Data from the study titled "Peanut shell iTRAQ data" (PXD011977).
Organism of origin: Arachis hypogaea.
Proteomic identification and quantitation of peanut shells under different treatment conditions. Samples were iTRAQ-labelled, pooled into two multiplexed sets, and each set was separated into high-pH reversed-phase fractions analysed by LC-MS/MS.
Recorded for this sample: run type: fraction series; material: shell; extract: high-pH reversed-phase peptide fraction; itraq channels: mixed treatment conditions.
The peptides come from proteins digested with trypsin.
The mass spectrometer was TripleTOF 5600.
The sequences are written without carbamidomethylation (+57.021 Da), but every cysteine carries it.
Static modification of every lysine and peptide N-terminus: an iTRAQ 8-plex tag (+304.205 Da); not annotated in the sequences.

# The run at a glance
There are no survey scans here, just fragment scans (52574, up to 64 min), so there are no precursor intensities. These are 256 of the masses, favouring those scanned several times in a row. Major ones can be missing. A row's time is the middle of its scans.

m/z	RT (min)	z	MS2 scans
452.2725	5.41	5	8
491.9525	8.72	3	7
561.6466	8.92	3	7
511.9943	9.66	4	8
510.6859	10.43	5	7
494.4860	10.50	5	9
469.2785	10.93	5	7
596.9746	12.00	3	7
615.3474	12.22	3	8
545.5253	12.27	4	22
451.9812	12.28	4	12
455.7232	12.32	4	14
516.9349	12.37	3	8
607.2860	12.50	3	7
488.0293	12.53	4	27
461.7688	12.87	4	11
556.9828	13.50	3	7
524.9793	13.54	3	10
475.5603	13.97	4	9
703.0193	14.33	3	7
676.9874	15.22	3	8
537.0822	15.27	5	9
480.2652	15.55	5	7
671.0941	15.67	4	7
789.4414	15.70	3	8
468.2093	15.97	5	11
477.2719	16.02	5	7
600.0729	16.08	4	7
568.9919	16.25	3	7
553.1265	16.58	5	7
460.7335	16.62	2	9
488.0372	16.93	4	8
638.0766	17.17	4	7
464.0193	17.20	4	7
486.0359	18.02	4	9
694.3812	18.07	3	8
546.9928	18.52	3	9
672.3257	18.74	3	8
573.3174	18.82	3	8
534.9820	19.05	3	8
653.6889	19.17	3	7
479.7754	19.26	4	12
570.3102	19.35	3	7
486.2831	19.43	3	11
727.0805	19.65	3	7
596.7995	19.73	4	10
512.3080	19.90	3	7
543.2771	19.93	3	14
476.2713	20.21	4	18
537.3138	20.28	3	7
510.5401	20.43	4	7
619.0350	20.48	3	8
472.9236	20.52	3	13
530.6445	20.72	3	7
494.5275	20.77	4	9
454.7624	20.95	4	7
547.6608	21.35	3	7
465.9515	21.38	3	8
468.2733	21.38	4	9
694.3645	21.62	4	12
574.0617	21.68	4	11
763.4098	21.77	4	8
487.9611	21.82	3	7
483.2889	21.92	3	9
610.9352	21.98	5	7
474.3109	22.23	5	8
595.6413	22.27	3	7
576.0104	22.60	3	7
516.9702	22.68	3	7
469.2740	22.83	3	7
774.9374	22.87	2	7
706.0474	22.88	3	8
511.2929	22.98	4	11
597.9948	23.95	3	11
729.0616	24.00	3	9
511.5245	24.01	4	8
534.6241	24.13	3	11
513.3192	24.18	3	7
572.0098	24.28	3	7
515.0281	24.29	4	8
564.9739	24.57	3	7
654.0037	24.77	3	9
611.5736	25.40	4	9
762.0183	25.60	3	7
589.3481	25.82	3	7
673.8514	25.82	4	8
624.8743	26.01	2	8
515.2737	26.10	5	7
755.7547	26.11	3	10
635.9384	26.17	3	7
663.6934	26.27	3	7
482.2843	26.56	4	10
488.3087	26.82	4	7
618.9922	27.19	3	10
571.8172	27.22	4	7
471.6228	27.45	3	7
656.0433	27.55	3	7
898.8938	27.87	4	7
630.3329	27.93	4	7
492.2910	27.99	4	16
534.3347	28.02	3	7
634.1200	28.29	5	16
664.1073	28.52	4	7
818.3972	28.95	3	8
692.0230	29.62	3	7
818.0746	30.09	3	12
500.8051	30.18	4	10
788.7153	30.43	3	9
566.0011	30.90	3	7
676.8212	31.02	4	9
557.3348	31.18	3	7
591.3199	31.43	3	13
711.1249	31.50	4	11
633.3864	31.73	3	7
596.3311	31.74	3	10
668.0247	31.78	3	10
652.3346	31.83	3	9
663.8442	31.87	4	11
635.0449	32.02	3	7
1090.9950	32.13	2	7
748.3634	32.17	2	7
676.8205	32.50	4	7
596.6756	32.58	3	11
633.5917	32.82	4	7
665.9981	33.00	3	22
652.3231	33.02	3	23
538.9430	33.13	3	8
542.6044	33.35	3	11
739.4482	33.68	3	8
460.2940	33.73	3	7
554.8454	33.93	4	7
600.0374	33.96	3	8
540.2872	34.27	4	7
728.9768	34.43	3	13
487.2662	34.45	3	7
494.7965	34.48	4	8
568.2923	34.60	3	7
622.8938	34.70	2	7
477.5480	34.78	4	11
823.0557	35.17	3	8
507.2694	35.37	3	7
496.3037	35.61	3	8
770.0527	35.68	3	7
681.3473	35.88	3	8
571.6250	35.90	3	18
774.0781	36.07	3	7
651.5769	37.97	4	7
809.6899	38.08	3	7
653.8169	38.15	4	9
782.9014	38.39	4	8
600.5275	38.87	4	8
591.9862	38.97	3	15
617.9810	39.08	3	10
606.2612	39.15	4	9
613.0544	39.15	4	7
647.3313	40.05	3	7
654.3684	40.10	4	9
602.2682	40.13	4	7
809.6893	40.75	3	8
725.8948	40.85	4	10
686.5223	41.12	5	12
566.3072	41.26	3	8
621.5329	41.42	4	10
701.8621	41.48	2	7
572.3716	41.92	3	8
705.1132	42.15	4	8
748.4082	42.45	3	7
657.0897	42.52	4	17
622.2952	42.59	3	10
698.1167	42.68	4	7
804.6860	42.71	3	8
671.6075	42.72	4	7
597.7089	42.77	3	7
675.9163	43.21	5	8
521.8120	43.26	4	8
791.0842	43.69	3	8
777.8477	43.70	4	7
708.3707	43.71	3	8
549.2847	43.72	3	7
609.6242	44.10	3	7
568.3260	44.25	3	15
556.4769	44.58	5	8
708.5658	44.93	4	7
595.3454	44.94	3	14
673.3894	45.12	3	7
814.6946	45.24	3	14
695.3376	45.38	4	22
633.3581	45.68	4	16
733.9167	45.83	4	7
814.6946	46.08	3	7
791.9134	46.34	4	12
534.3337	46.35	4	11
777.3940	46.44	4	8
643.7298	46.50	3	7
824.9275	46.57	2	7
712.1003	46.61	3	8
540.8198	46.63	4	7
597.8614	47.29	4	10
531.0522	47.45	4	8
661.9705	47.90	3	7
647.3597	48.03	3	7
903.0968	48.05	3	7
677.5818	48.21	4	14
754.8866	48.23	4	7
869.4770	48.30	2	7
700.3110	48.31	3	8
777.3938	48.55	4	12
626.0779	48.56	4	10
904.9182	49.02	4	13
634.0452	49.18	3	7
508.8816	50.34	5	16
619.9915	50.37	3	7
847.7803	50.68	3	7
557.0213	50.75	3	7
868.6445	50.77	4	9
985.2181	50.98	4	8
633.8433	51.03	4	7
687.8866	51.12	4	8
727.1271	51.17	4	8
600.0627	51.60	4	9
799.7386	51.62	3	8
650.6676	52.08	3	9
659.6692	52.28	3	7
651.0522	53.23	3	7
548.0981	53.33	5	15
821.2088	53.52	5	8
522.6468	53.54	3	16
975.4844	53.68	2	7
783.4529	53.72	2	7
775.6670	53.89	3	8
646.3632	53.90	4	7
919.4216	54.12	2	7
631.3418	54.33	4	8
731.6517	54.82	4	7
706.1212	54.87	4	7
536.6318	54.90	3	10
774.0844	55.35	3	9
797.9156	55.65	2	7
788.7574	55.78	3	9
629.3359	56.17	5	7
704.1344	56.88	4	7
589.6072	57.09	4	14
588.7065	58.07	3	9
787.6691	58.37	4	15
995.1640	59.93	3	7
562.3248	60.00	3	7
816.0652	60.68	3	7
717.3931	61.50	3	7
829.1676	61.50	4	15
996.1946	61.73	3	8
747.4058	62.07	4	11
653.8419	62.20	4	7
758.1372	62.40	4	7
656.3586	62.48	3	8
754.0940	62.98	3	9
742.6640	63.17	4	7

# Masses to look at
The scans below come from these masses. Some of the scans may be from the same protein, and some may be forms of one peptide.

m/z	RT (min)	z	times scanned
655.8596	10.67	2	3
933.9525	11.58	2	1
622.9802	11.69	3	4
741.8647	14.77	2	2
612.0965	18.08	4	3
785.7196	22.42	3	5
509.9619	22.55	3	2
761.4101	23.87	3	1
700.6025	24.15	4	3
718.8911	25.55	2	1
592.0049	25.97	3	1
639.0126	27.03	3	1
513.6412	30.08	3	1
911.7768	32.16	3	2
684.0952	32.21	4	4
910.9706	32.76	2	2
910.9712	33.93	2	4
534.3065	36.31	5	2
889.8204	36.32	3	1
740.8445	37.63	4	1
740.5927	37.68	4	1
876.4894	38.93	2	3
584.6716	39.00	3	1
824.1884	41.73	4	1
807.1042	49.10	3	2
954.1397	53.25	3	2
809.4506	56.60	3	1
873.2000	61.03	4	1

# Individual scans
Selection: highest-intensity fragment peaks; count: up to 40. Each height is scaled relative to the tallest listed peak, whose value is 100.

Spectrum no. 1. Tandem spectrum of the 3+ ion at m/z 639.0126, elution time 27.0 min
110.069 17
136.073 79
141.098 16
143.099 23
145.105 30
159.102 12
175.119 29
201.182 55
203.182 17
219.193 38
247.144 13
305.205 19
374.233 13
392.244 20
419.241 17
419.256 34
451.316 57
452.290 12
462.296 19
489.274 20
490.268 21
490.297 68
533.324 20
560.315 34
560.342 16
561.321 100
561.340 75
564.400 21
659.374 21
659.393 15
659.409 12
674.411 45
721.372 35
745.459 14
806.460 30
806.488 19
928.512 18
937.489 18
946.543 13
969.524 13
Hits: {"NAAIANSYFVASINR": "99%"}
Source protein: Beta-ureidopropionase (Ahy_A03g011825, A0A445DRU5)
Explained peaks: 136.073 (imm(Y)) | 175.119 (y1+) | 247.144 (int. FV) | 419.256 (b1+) | 462.296 (a2+) | 489.274 (y4+) | 490.297 (b2+) | 533.324 (a3+) | 560.315 (y5+) | 561.321 (b3+) | 659.374 (y6+) | 674.411 (b4+) | 745.459 (b5+) | 806.460 (y7+) | 928.512 (b7-H2O+) | 946.543 (b7+) | 969.524 (y8+)

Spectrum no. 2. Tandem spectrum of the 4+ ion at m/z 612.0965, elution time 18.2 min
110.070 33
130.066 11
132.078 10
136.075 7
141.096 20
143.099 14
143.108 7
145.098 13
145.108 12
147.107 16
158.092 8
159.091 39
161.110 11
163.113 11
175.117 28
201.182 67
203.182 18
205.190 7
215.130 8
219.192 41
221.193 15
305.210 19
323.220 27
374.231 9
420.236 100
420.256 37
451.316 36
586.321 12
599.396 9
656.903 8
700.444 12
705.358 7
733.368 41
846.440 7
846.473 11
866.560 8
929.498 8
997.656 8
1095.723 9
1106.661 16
Hits: {"DPSEITWDTVNKK": "99%"}
Source protein: Eukaryotic translation initiation factor 3 subunit C (Ahy_B05g078642, A0A444Z7Q6)
Explained peaks: 159.091 (imm(W)) | 305.210 (cleaved tag) | 420.236 (b1+) | 451.316 (y1+) | 586.321 (b3-H2O+) | 599.396 (y5++) | 656.903 (y6++) | 733.368 (b4+) | 846.440 (b5+) | 929.498 (b6-H2O+) | 997.656 (y3+)

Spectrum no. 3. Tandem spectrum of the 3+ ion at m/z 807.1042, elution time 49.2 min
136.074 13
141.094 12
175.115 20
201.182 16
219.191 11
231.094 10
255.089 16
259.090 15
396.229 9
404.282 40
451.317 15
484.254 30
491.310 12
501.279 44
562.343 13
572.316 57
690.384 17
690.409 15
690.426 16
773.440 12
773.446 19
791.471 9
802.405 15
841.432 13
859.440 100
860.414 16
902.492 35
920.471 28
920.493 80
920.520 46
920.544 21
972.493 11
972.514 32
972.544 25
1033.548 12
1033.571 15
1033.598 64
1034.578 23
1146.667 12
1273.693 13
Hits: {"VSAQTELITSLLGTEAPTQR": "99%"}
Source protein: Inositol-1-monophosphatase (Ahy_A01g000702, A0A445EKY2)
Explained peaks: 404.282 (b1+) | 484.254 (y4-NH3+) | 491.310 (b2+) | 501.279 (y4+) | 562.343 (b3+) | 572.316 (y5+) | 690.409 (b4+) | 773.446 (b5-H2O+) | 791.471 (b5+) | 802.405 (y7+) | 841.432 (y8-H2O+) | 859.440 (y8+) | 902.492 (b6-H2O+) | 920.493 (b6+) | 972.514 (y9+) | 1033.571 (b7+) | 1146.667 (b8+) | 1273.693 (y12+)

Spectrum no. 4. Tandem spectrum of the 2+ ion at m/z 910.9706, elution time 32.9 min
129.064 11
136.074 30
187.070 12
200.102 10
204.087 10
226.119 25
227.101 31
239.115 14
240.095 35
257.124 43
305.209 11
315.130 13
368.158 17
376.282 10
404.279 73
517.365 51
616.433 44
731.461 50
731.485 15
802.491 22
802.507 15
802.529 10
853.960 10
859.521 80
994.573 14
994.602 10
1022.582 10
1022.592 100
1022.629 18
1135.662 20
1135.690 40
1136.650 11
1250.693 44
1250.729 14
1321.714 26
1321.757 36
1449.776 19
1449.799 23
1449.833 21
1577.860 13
Hits: {"VLVDAGYIDAQQQP": "99%"}
Source protein: GDP-mannose 4,6-dehydratase (Ahy_Scaffold1g106663, A0A444WR57)
Explained peaks: 129.064 (int. AG) | 136.074 (imm(Y)) | 187.070 (int. DA) | 200.102 (int. AQ) | 226.119 (y2-H2O+) | 227.101 (y2-NH3+) | 257.124 (int. QQ) | 315.130 (int. DAQ) | 376.282 (a1+) | 404.279 (b1+) | 517.365 (b2+) | 616.433 (b3+) | 731.461 (b4+) | 802.491 (b5+) | 859.521 (b6+) | 1022.582 (b7+) | 1135.662 (b8+) | 1250.693 (b9+) | 1321.714 (b10+) | 1449.799 (b11+) | 1577.860 (b12+)

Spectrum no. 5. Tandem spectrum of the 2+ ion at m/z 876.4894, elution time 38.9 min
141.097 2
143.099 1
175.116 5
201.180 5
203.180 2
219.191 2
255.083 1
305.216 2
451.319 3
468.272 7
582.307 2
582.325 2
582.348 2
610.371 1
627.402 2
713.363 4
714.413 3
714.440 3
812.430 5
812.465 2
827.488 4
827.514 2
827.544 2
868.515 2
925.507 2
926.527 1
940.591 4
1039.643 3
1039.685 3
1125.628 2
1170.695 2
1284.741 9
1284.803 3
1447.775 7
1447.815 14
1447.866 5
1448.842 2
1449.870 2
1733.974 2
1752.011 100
Hits: {"YNMVIISPILER": "99%"}
Source protein: Beta-ureidopropionase (Ahy_A03g011825, A0A445DRU5)
Explained peaks: 175.116 (y1+) | 468.272 (b1+) | 582.325 (b2+) | 713.363 (b3+) | 714.413 (y6+) | 812.430 (b4+) | 827.488 (y7+) | 925.507 (b5+) | 940.591 (y8+) | 1039.643 (y9+) | 1125.628 (b7+) | 1170.695 (y10+) | 1284.741 (y11+) | 1448.842 (b10+) | 1752.011 (precursor+)

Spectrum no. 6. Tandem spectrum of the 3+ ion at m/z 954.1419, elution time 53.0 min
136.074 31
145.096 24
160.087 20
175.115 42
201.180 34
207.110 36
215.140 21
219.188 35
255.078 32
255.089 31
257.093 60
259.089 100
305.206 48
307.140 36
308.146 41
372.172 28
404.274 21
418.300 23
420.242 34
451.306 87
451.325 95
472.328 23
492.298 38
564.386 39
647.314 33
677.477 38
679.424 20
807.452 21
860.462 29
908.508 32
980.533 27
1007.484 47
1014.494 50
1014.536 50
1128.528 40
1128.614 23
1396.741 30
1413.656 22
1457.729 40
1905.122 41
Hits: {"DGVSESQFQMVLGEELQDLK": "75%", "anything else": "25%"}
Source protein: Protein argonaute (Ahy_B04g070511, A0A444ZHF6), if the peptide is right
Explained peaks: 420.242 (b1+) | 451.325 (y1+) | 679.424 (y3+) | 1007.484 (b7+) | 1413.656 (b10+)

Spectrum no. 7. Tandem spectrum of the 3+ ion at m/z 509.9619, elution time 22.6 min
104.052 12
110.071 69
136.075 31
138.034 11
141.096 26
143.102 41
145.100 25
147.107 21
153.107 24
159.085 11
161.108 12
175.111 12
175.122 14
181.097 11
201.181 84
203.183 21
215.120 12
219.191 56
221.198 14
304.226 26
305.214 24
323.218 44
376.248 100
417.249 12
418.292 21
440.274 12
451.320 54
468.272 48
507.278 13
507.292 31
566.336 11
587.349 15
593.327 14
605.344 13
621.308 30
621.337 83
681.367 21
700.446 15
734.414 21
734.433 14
Hits: {"AMNLLDDK": "99%"}
Source protein: 1,4-alpha-glucan-branching enzyme 1, chloroplastic/amyloplastic (Ahy_A08g037742, A0A445BRM6)
Explained peaks: 104.052 (imm(M)) | 376.248 (b1+) | 451.320 (y1+) | 507.292 (b2+) | 566.336 (y2+) | 593.327 (a3+) | 621.337 (b3+) | 681.367 (y3+) | 734.414 (b4+)

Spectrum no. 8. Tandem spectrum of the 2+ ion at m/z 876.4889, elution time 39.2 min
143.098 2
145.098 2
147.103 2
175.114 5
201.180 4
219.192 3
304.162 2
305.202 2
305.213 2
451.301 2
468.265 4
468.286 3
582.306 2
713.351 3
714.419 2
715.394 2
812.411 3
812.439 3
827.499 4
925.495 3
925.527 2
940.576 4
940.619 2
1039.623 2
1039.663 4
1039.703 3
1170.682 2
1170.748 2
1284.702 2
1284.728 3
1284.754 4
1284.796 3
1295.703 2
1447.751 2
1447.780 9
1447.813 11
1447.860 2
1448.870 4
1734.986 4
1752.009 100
The same precursor as scan 5 and at about the same time. Recurring here: that scan's b5+, b10+, y6+, y7+, y8+, y9+, y10+ and y11+.
Hits: {"YNMVIISPILER": "90%"}
Source protein: Beta-ureidopropionase (Ahy_A03g011825, A0A445DRU5)
Explained peaks: 304.162 (y2+) | 305.213 (cleaved tag) | 713.351 (b3+) | 714.419 (y6+) | 812.439 (b4+) | 827.499 (y7+) | 925.527 (b5+) | 940.576 (y8+) | 1039.663 (y9+) | 1170.682 (y10+) | 1284.728 (y11+) | 1448.870 (b10+) | 1752.009 (precursor+)

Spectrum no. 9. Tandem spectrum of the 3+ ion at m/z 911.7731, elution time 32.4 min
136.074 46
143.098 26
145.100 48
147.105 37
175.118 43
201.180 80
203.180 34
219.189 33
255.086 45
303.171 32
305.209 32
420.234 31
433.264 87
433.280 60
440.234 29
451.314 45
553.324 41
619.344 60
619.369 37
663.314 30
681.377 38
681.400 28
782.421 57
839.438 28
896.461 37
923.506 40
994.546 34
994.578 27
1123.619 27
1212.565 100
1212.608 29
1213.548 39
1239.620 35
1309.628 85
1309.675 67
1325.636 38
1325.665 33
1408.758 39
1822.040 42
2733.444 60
Hits: {"QWYGGSDNLVADEAELQLHQR": "99%"}
Source protein: SH3 domain-containing protein (Ahy_B03g068044, A0A445A8K2)
Explained peaks: 136.074 (imm(Y)) | 175.118 (y1+) | 433.264 (b1+) | 440.234 (y3+) | 553.324 (y4+) | 619.344 (b2+) | 681.377 (y5+) | 782.421 (b3+) | 839.438 (b4+) | 896.461 (b5+) | 923.506 (y7+) | 994.546 (y8+) | 1212.565 (b8+) | 1309.628 (y11+) | 1325.636 (b9+)

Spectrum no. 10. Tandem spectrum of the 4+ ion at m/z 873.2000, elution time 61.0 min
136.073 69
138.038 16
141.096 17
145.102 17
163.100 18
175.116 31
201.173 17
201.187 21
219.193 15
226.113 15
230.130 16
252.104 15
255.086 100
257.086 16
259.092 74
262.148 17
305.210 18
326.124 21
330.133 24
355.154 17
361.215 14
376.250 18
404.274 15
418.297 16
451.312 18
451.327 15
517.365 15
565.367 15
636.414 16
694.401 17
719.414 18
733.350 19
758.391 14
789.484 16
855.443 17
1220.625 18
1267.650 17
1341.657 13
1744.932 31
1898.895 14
Hits: unidentified

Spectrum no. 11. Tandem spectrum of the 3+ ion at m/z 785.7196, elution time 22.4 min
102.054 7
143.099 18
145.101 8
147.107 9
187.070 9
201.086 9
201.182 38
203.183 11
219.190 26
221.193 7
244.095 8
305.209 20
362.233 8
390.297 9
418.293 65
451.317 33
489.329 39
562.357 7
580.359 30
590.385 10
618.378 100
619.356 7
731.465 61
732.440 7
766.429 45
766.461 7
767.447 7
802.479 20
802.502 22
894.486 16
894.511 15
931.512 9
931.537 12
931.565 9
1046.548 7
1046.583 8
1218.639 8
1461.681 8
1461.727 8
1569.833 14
Hits: {"LAELAEDGDNEGAGEEK": "99%"}
Source protein: Eukaryotic translation initiation factor 3 subunit C (Ahy_B05g078642, A0A444Z7Q6)
Explained peaks: 102.054 (imm(E)) | 187.070 (int. EG) | 201.086 (int. AE) | 244.095 (int. NE) | 390.297 (a1+) | 418.293 (b1+) | 451.317 (y1+) | 489.329 (b2+) | 562.357 (y2-H2O+) | 580.359 (y2+) | 590.385 (a3+) | 618.378 (b3+) | 731.465 (b4+) | 766.429 (y4+) | 802.502 (b5+) | 894.486 (y6+) | 931.537 (b6+) | 1046.583 (b7+) | 1218.639 (b9+) | 1461.681 (b11+)

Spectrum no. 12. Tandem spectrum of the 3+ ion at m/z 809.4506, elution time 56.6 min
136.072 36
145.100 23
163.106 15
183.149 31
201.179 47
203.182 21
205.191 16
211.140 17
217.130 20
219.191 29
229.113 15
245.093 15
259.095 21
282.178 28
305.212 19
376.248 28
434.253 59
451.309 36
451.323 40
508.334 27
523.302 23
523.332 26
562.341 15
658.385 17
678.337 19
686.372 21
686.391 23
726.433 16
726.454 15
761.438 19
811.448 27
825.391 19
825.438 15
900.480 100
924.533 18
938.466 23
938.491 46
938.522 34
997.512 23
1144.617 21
Hits: {"EPM[Oxidation]FIPIALGLLDSTGK": "90%"}
Source protein: Puromycin-sensitive aminopeptidase (Ahy_B03g064170, A0A444ZZ57)
Explained peaks: 282.178 (int. PIA) | 305.212 (cleaved tag) | 434.253 (b1+) | 451.323 (y1+) | 508.334 (y2+) | 678.337 (b3+) | 811.448 (y5+) | 825.391 (b4+) | 924.533 (y6+) | 938.491 (b5+)

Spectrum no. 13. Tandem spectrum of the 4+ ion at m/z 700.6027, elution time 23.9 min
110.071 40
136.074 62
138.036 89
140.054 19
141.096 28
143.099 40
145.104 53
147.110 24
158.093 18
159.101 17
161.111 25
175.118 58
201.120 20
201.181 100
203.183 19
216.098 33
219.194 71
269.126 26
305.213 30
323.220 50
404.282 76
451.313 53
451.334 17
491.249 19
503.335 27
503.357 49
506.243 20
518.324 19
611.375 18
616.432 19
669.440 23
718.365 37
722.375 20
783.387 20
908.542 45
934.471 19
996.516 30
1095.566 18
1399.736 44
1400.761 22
Hits: {"NLDWATTTTHSFWVMQWTNR": "45%", "VVLNHSYPCCPDRADM[Oxidation]LK": "5%", "anything else": "50%"}
Source protein: Aminotransferase-like plant mobile domain-containing protein (Ahy_A01g001964, A0A445EPZ9), if the peptide is right
Explained peaks for the first candidate: 110.071 (imm(H)) | 158.093 (y1-NH3+) | 175.118 (y1+) | 305.213 (cleaved tag) | 934.471 (y7+)

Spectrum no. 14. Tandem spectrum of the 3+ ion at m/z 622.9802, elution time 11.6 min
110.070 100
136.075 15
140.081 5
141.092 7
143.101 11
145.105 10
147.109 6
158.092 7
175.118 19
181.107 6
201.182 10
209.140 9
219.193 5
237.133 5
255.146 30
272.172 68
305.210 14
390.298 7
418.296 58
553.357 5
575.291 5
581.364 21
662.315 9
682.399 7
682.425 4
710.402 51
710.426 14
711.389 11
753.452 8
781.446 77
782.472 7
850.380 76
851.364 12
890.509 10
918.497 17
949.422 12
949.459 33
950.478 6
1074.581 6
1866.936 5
Hits: {"IYEAHVGMSSSEPR": "99%"}
Source protein: 1,4-alpha-glucan-branching enzyme 1, chloroplastic/amyloplastic (Ahy_A08g037742, A0A445BRM6)
Explained peaks: 110.070 (imm(H)) | 136.075 (imm(Y)) | 158.092 (y1-NH3+) | 175.118 (y1+) | 209.140 (int. HV-CO) | 237.133 (int. HV) | 255.146 (y2-NH3+) | 272.172 (y2+) | 390.298 (a1+) | 418.296 (b1+) | 553.357 (a2+) | 581.364 (b2+) | 662.315 (y6+) | 682.399 (a3+) | 710.402 (b3+) | 753.452 (a4+) | 781.446 (b4+) | 850.380 (y8+) | 890.509 (a5+) | 918.497 (b5+) | 949.459 (y9+) | 1074.581 (b7+) | 1866.936 (precursor+)

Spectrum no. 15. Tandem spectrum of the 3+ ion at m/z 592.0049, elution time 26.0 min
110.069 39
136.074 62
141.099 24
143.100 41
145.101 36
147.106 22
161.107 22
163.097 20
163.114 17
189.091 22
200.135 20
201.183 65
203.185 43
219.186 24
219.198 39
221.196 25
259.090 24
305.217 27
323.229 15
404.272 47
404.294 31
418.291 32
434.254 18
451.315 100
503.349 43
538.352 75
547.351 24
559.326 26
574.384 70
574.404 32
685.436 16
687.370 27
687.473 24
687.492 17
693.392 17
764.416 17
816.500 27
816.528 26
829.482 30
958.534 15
Hits: {"VVAIEESGFSK": "99%"}
Source protein: FAD-binding domain-containing protein (Ahy_A09g041916, A0A445BE95)
Explained peaks: 451.315 (y1+) | 503.349 (b2+) | 538.352 (y2+) | 574.384 (b3+) | 687.473 (b4+) | 816.500 (b5+) | 829.482 (y5+)

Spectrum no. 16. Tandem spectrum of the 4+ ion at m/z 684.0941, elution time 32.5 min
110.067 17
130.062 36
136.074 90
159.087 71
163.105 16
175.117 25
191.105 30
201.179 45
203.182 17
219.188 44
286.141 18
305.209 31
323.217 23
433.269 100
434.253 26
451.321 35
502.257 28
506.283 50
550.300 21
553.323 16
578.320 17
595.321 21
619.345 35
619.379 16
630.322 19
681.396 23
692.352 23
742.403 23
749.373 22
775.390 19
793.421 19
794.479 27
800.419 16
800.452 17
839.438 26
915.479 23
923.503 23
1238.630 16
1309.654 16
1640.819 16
Same neutral mass as scan 9, at another charge and at about the same time. Recurring here: scan 9's b1+, b2+, b4+, y1+, y4+, y7+ and y11+.
Hits: {"QWYGGSDNLVADEAELQLHQR": "90%"}
Source protein: SH3 domain-containing protein (Ahy_B03g068044, A0A445A8K2)
Explained peaks: 136.074 (imm(Y)) | 175.117 (y1+) | 286.141 (int. VAD) | 433.269 (b1+) | 553.323 (y4+) | 619.345 (b2+) | 839.438 (b4+) | 923.503 (y7+) | 1238.630 (y10+) | 1309.654 (y11+)

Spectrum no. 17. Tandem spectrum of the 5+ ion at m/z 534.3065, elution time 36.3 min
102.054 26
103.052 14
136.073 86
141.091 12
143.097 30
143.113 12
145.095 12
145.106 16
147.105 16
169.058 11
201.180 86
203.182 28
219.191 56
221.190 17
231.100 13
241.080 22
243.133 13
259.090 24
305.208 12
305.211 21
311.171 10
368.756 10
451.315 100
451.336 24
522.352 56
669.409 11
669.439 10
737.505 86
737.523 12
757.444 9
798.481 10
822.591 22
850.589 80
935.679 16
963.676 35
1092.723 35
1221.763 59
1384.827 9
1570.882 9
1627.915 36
Hits: {"KLIEEYEGGLEEFAK": "99%"}
Source protein: 1,4-alpha-glucan-branching enzyme 1, chloroplastic/amyloplastic (Ahy_A08g037742, A0A445BRM6)
Explained peaks: 102.054 (imm(E)) | 136.073 (imm(Y)) | 241.080 (int. EE-H2O) | 243.133 (int. IE) | 259.090 (int. EE) | 305.211 (cleaved tag) | 451.315 (y1+) | 522.352 (y2+) | 737.505 (b1+) | 757.444 (b7++) | 798.481 (y4+) | 822.591 (a2+) | 850.589 (b2+) | 935.679 (a3+) | 963.676 (b3+) | 1092.723 (b4+) | 1221.763 (b5+) | 1384.827 (b6+) | 1570.882 (b8+) | 1627.915 (b9+)

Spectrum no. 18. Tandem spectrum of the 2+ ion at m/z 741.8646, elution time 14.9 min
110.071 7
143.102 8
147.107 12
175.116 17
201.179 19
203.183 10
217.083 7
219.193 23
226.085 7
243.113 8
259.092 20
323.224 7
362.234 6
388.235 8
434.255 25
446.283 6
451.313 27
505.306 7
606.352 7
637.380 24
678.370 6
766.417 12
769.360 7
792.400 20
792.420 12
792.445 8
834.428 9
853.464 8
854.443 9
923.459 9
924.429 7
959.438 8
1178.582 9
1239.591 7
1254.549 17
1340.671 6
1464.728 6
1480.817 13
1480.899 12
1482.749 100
Hits: {"EMEEEATALR": "60%", "anything else": "40%"}
Source protein: RRM domain-containing protein (Ahy_B03g062276, A0A444ZTK8), if the peptide is right
Explained peaks: 175.116 (y1+) | 434.255 (b1+) | 1482.749 (precursor+)

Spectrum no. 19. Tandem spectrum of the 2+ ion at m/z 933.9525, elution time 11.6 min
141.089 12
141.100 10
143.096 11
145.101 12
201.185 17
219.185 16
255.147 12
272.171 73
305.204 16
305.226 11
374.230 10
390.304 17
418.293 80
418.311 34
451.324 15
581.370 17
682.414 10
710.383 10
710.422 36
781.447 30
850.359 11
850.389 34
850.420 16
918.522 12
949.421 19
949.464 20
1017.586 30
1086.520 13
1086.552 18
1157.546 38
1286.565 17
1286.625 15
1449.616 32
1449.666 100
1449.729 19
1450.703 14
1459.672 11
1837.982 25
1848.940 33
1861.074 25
Same neutral mass as scan 14, in a different charge state and at about the same time. The peaks in common include that scan's b1+, b2+, b4+, y2+ and y9+.
Hits: {"IYEAHVGMSSSEPR": "90%"}
Source protein: 1,4-alpha-glucan-branching enzyme 1, chloroplastic/amyloplastic (Ahy_A08g037742, A0A445BRM6)
Explained peaks: 255.147 (y2-NH3+) | 272.171 (y2+) | 390.304 (a1+) | 418.293 (b1+) | 581.370 (b2+) | 682.414 (a3+) | 710.422 (b3+) | 781.447 (b4+) | 850.359 (y8+) | 918.522 (b5+) | 949.464 (y9+) | 1017.586 (b6+) | 1086.520 (y10+) | 1157.546 (y11+) | 1286.565 (y12+) | 1449.666 (y13+)

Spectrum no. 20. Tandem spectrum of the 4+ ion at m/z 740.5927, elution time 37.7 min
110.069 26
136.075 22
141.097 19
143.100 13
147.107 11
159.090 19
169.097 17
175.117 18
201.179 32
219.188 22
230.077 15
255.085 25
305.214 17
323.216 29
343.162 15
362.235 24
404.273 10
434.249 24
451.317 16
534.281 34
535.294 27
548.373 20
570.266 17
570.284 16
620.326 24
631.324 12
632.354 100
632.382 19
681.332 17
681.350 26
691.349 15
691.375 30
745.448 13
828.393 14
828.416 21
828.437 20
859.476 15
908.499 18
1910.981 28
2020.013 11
Hits: {"EWAPAAQEAQVIGDFNGWDGSNHR": "90%"}
Source protein: 1,4-alpha-glucan-branching enzyme 1, chloroplastic/amyloplastic (Ahy_A08g037742, A0A445BRM6)
Explained peaks: 110.069 (imm(H)) | 159.090 (imm(W)) | 175.117 (y1+) | 434.249 (b1+) | 570.266 (y5+) | 620.326 (b2+)

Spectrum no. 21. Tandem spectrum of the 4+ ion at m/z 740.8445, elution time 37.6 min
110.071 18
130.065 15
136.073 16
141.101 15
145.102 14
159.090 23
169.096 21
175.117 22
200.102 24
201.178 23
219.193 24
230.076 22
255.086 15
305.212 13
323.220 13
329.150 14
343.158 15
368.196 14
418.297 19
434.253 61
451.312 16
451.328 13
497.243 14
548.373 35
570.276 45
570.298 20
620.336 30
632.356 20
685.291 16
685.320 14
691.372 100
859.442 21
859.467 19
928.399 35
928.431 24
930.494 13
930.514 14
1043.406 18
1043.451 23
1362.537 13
Against scan 20, the neutral mass is about 1.01 Da heavier. The peaks in common include scan 20's b1+, b2+, y1+ and y5+.
Hits: {"EWAPAAQEAQVIGDFN[Deamidated]GWDGSNHR": "80%", "anything else": "20%"}
Source protein: 1,4-alpha-glucan-branching enzyme 1, chloroplastic/amyloplastic (Ahy_A08g037742, A0A445BRM6), if the peptide is right
Explained peaks: 110.071 (imm(H)) | 141.101 (int. AP-CO) | 159.090 (imm(W)) | 169.096 (int. AP) | 175.117 (y1+) | 200.102 (int. AQ) | 305.212 (cleaved tag) | 343.158 (y6++) | 434.253 (b1+) | 570.276 (y5+) | 620.336 (b2+) | 685.291 (y6+) | 691.372 (b3+) | 859.467 (b5+) | 928.399 (y8+) | 930.494 (b6+) | 1362.537 (y12+)

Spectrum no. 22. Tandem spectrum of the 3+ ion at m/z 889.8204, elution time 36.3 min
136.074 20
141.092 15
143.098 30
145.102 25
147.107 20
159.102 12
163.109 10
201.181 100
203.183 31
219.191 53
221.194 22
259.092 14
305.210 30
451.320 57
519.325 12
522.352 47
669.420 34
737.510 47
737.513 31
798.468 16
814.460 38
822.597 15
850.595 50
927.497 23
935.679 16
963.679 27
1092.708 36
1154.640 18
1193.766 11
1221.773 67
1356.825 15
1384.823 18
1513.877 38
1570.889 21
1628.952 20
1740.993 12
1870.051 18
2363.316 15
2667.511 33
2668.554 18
The same neutral mass as scan 17, in a different charge state and at about the same time. Shared peaks include that scan's b3+, b4+, b5+, b6+, b8+, y1+, y2+ and y4+.
Hits: {"KLIEEYEGGLEEFAK": "99%"}
Source protein: 1,4-alpha-glucan-branching enzyme 1, chloroplastic/amyloplastic (Ahy_A08g037742, A0A445BRM6)
Explained peaks: 136.074 (imm(Y)) | 259.092 (int. EE) | 305.210 (cleaved tag) | 451.320 (y1+) | 522.352 (y2+) | 669.420 (y3+) | 737.513 (b1+) | 798.468 (y4+) | 814.460 (b9++) | 822.597 (a2+) | 850.595 (b2+) | 927.497 (y5+) | 935.679 (a3+) | 963.679 (b3+) | 1092.708 (b4+) | 1154.640 (y8+) | 1193.766 (a5+) | 1221.773 (b5+) | 1356.825 (a6+) | 1384.823 (b6+) | 1513.877 (b7+) | 1570.889 (b8+) | 1740.993 (b10+) | 1870.051 (b11+) | 2667.511 (precursor+)

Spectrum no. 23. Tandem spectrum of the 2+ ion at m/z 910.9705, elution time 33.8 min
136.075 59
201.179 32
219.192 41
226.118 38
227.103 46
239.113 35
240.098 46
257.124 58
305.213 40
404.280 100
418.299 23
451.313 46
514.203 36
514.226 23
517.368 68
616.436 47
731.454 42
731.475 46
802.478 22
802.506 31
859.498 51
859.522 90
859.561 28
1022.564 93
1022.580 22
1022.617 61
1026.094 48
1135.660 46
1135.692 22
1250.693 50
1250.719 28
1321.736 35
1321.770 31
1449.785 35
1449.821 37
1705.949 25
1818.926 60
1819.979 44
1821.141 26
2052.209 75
The same precursor as scan 4. Recurring here: that scan's b4+, b5+, b6+, b7+, b8+, b9+, b10+ and b11+.
Hits: {"VLVDAGYIDAQQQP": "99%"}
Source protein: GDP-mannose 4,6-dehydratase (Ahy_Scaffold1g106663, A0A444WR57)
Explained peaks: 136.075 (imm(Y)) | 226.118 (y2-H2O+) | 227.103 (y2-NH3+) | 305.213 (cleaved tag) | 404.280 (b1+) | 517.368 (b2+) | 616.436 (b3+) | 731.454 (b4+) | 802.506 (b5+) | 859.522 (b6+) | 1022.580 (b7+) | 1135.660 (b8+) | 1250.693 (b9+) | 1321.736 (b10+) | 1449.785 (b11+)

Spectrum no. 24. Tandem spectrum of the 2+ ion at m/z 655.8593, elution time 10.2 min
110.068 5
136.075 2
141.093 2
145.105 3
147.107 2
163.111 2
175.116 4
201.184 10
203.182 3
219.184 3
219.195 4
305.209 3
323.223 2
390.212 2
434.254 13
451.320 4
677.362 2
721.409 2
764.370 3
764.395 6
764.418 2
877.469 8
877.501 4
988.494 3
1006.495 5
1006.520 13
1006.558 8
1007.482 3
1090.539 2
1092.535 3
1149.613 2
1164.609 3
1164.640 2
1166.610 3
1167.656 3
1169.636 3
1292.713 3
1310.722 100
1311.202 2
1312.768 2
Hits: {"EISSSLTNR": "90%"}
Source protein: 1,4-alpha-glucan-branching enzyme 1, chloroplastic/amyloplastic (Ahy_A08g037742, A0A445BRM6)
Explained peaks: 390.212 (y3+) | 434.254 (b1+) | 677.362 (y6+) | 721.409 (b4+) | 764.395 (y7+) | 877.469 (y8+) | 1310.722 (precursor+)

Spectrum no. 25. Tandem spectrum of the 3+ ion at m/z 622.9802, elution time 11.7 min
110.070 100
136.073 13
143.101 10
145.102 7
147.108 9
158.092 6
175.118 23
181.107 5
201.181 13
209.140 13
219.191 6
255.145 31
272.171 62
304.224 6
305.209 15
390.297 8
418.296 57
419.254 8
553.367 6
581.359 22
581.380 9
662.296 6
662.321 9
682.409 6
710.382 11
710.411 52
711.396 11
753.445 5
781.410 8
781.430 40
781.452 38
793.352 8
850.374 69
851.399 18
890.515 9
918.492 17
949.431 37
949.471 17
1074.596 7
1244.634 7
The same precursor as scan 14 and at about the same time. The peaks in common include that scan's b3+, b4+, b5+, b7+, y1+, y2+, y6+ and y8+.
Hits: {"IYEAHVGMSSSEPR": "99%"}
Source protein: 1,4-alpha-glucan-branching enzyme 1, chloroplastic/amyloplastic (Ahy_A08g037742, A0A445BRM6)
Explained peaks: 110.070 (imm(H)) | 136.073 (imm(Y)) | 158.092 (y1-NH3+) | 175.118 (y1+) | 255.145 (y2-NH3+) | 272.171 (y2+) | 390.297 (a1+) | 418.296 (b1+) | 553.367 (a2+) | 581.359 (b2+) | 662.321 (y6+) | 682.409 (a3+) | 710.411 (b3+) | 753.445 (a4+) | 781.430 (b4+) | 793.352 (y7+) | 850.374 (y8+) | 918.492 (b5+) | 949.431 (y9+) | 1074.596 (b7+)

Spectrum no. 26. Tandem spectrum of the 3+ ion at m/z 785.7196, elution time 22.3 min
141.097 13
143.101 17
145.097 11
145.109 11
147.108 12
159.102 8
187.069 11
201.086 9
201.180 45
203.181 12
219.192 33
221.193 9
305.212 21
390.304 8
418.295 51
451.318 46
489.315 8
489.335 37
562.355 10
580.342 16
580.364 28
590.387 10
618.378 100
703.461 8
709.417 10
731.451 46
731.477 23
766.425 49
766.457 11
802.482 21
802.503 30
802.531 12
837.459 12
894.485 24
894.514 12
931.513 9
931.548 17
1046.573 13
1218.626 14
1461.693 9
The same precursor as scan 11 and at about the same time. Shared peaks include that scan's b6+, b7+, b9+, b11+, y1+, y2+, y4+ and y6+.
Hits: {"LAELAEDGDNEGAGEEK": "99%"}
Source protein: Eukaryotic translation initiation factor 3 subunit C (Ahy_B05g078642, A0A444Z7Q6)
Explained peaks: 201.086 (int. AE) | 305.212 (cleaved tag) | 390.304 (a1+) | 418.295 (b1+) | 451.318 (y1+) | 489.335 (b2+) | 562.355 (y2-H2O+) | 580.364 (y2+) | 590.387 (a3+) | 618.378 (b3+) | 709.417 (y3+) | 731.451 (b4+) | 766.425 (y4+) | 802.503 (b5+) | 837.459 (y5+) | 894.485 (y6+) | 931.548 (b6+) | 1046.573 (b7+) | 1218.626 (b9+) | 1461.693 (b11+)

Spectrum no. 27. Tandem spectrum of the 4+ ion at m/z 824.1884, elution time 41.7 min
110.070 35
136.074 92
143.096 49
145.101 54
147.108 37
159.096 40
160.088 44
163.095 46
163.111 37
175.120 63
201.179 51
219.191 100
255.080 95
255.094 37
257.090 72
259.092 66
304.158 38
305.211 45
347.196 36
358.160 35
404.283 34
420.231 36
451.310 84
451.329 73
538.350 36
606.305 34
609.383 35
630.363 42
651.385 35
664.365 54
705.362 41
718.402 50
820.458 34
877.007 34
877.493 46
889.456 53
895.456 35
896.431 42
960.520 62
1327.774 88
Hits: {"TSEAMAKPTINPISAAAAAATSAALAER": "90%"}
Source protein: Protein TOPLESS (Ahy_B09g094662, A0A444XBW4)
Explained peaks: 175.120 (y1+) | 304.158 (y2+) | 630.363 (y6+) | 664.365 (b7++) | 877.007 (b11++) | 889.456 (y9+) | 895.456 (b6+) | 960.520 (y10+) | 1327.774 (b7+)

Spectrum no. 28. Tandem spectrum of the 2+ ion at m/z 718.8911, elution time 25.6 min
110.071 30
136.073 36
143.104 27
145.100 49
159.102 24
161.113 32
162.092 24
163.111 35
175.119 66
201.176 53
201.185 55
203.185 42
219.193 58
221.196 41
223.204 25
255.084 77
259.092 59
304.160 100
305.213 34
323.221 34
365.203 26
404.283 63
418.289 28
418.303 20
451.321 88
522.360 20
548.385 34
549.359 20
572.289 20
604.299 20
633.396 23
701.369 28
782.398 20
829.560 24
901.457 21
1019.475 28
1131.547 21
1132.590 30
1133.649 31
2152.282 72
Hits: {"LSILAESN[Deamidated]ER": "40%", "anything else": "60%"}
Source protein: Eukaryotic translation initiation factor 3 subunit C (Ahy_B05g078642, A0A444Z7Q6), if the peptide is right
Explained peaks: 175.119 (y1+) | 304.160 (y2+) | 305.213 (cleaved tag) | 418.303 (b1+) | 1133.649 (b8+)

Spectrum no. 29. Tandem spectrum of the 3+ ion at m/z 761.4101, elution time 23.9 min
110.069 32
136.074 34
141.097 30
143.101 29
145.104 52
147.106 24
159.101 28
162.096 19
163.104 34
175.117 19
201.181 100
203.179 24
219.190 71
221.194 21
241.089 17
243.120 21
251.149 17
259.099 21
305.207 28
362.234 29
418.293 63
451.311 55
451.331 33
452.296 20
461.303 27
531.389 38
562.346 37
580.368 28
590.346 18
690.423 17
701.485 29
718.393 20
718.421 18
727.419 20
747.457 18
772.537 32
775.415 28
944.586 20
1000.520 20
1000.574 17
Hits: not identified

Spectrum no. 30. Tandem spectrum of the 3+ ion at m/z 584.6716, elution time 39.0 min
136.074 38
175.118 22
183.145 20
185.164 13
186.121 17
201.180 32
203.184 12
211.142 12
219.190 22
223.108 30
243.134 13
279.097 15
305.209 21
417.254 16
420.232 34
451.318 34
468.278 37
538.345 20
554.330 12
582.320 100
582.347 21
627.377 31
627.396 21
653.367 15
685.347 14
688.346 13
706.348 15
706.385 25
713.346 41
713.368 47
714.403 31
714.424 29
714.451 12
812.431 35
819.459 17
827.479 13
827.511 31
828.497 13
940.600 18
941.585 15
Same neutral mass as scan 5, at another charge and at about the same time. The peaks in common include scan 5's b1+, b2+, b3+, b4+, y1+, y6+ and y8+.
Hits: {"YNMVIISPILER": "99%"}
Source protein: Beta-ureidopropionase (Ahy_A03g011825, A0A445DRU5)
Explained peaks: 136.074 (imm(Y)) | 175.118 (y1+) | 243.134 (int. LE) | 417.254 (y3+) | 468.278 (b1+) | 554.330 (a2+) | 582.320 (b2+) | 627.377 (y5+) | 713.368 (b3+) | 714.424 (y6+) | 812.431 (b4+) | 827.511 (y7+) | 940.600 (y8+)

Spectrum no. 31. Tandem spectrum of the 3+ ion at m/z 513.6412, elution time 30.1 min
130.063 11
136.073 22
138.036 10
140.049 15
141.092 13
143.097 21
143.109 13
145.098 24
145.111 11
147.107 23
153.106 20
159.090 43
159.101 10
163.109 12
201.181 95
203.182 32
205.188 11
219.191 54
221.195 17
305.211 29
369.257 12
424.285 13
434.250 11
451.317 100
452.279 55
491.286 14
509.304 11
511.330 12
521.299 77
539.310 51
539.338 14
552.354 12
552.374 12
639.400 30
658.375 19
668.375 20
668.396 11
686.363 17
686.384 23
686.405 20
Hits: {"FSFLTSTK": "85%", "anything else": "15%"}
Source protein: 1,4-alpha-glucan-branching enzyme 1, chloroplastic/amyloplastic (Ahy_A08g037742, A0A445BRM6)
Explained peaks: 305.211 (cleaved tag) | 424.285 (a1+) | 451.317 (y1+) | 452.279 (b1+) | 521.299 (b2-H2O+) | 539.310 (b2+) | 552.374 (y2+) | 639.400 (y3+) | 658.375 (a3+) | 668.375 (b3-H2O+) | 686.384 (b3+)

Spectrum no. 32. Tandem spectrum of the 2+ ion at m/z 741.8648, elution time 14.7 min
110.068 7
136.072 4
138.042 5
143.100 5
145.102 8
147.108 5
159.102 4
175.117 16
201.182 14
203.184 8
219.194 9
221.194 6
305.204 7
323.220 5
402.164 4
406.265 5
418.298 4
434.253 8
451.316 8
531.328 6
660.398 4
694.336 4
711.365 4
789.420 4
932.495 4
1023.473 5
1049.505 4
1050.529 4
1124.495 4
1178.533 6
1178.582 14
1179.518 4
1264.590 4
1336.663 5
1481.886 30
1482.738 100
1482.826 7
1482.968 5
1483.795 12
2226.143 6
Hits: {"EMEEEATALR": "99%"}
Source protein: RRM domain-containing protein (Ahy_B03g062276, A0A444ZTK8)
Explained peaks: 175.117 (y1+) | 406.265 (a1+) | 434.253 (b1+) | 531.328 (y5+) | 694.336 (b3+) | 789.420 (y7+) | 1023.473 (b6+) | 1049.505 (y9+) | 1124.495 (b7+) | 1482.738 (precursor+)

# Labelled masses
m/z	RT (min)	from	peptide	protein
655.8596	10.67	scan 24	EISSSLTNR	1,4-alpha-glucan-branching enzyme 1, chloroplastic/amyloplastic (A0A445BRM6)
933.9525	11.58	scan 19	IYEAHVGMSSSEPR	1,4-alpha-glucan-branching enzyme 1, chloroplastic/amyloplastic (A0A445BRM6)
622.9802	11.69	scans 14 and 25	IYEAHVGMSSSEPR	1,4-alpha-glucan-branching enzyme 1, chloroplastic/amyloplastic (A0A445BRM6)
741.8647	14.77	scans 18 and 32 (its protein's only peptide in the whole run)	EMEEEATALR	RRM domain-containing protein (A0A444ZTK8) (rests on one peptide)
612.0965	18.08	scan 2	DPSEITWDTVNKK	Eukaryotic translation initiation factor 3 subunit C (A0A444Z7Q6)
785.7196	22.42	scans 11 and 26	LAELAEDGDNEGAGEEK	Eukaryotic translation initiation factor 3 subunit C (A0A444Z7Q6)
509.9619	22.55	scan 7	AMNLLDDK	1,4-alpha-glucan-branching enzyme 1, chloroplastic/amyloplastic (A0A445BRM6)
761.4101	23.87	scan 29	not assigned	-
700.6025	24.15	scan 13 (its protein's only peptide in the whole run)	NLDWATTTTHSFWVMQWTNR (only a guess)	Aminotransferase-like plant mobile domain-containing protein (A0A445EPZ9), if the peptide is right (rests on one peptide)
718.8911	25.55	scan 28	LSILAESN[Deamidated]ER (only a guess)	Eukaryotic translation initiation factor 3 subunit C (A0A444Z7Q6), if the peptide is right
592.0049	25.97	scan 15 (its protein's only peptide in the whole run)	VVAIEESGFSK	FAD-binding domain-containing protein (A0A445BE95) (rests on one peptide)
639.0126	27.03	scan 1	NAAIANSYFVASINR	Beta-ureidopropionase (A0A445DRU5)
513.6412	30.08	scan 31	FSFLTSTK	1,4-alpha-glucan-branching enzyme 1, chloroplastic/amyloplastic (A0A445BRM6)
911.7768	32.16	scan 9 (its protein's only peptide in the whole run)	QWYGGSDNLVADEAELQLHQR	SH3 domain-containing protein (A0A445A8K2) (rests on one peptide)
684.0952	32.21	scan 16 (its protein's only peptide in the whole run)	QWYGGSDNLVADEAELQLHQR	SH3 domain-containing protein (A0A445A8K2) (rests on one peptide)
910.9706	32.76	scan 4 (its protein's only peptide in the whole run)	VLVDAGYIDAQQQP	GDP-mannose 4,6-dehydratase (A0A444WR57) (rests on one peptide)
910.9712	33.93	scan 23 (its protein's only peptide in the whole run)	VLVDAGYIDAQQQP	GDP-mannose 4,6-dehydratase (A0A444WR57) (rests on one peptide)
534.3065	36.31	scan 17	KLIEEYEGGLEEFAK	1,4-alpha-glucan-branching enzyme 1, chloroplastic/amyloplastic (A0A445BRM6)
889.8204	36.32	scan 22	KLIEEYEGGLEEFAK	1,4-alpha-glucan-branching enzyme 1, chloroplastic/amyloplastic (A0A445BRM6)
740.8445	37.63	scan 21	EWAPAAQEAQVIGDFN[Deamidated]GWDGSNHR (uncertain)	1,4-alpha-glucan-branching enzyme 1, chloroplastic/amyloplastic (A0A445BRM6), if the peptide is right
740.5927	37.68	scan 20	EWAPAAQEAQVIGDFNGWDGSNHR	1,4-alpha-glucan-branching enzyme 1, chloroplastic/amyloplastic (A0A445BRM6)
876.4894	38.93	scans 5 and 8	YNMVIISPILER	Beta-ureidopropionase (A0A445DRU5)
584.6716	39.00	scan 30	YNMVIISPILER	Beta-ureidopropionase (A0A445DRU5)
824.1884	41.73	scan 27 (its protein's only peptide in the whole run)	TSEAMAKPTINPISAAAAAATSAALAER	Protein TOPLESS (A0A444XBW4) (rests on one peptide)
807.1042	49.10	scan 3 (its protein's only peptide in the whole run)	VSAQTELITSLLGTEAPTQR	Inositol-1-monophosphatase (A0A445EKY2) (rests on one peptide)
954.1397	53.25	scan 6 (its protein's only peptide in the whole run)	DGVSESQFQMVLGEELQDLK (uncertain)	Protein argonaute (A0A444ZHF6), if the peptide is right (rests on one peptide)
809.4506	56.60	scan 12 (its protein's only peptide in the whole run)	EPM[Oxidation]FIPIALGLLDSTGK	Puromycin-sensitive aminopeptidase (A0A444ZZ57) (rests on one peptide)
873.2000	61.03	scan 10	not assigned	-

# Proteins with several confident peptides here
- Scans 1, 5, 8 and 30: 2 peptides of Beta-ureidopropionase (Ahy_A03g011825, A0A445DRU5). These scans cover residues 180-191 and 296-310 of its 520 residues.
- Scans 2, 11 and 26: 2 peptides of Eukaryotic translation initiation factor 3 subunit C (Ahy_B05g078642, A0A444Z7Q6). These scans cover residues 243-255 and 446-462 of its 931 residues. Scan 28 may belong here too.
- Scans 7, 14, 17, 19, 20, 22, 24, 25 and 31: 6 peptides of 1,4-alpha-glucan-branching enzyme 1, chloroplastic/amyloplastic (Ahy_A08g037742, A0A445BRM6). These scans cover residues 113-127, 145-168, 257-270, 520-528 and 647-662 of its 856 residues. Scan 21 may belong here too.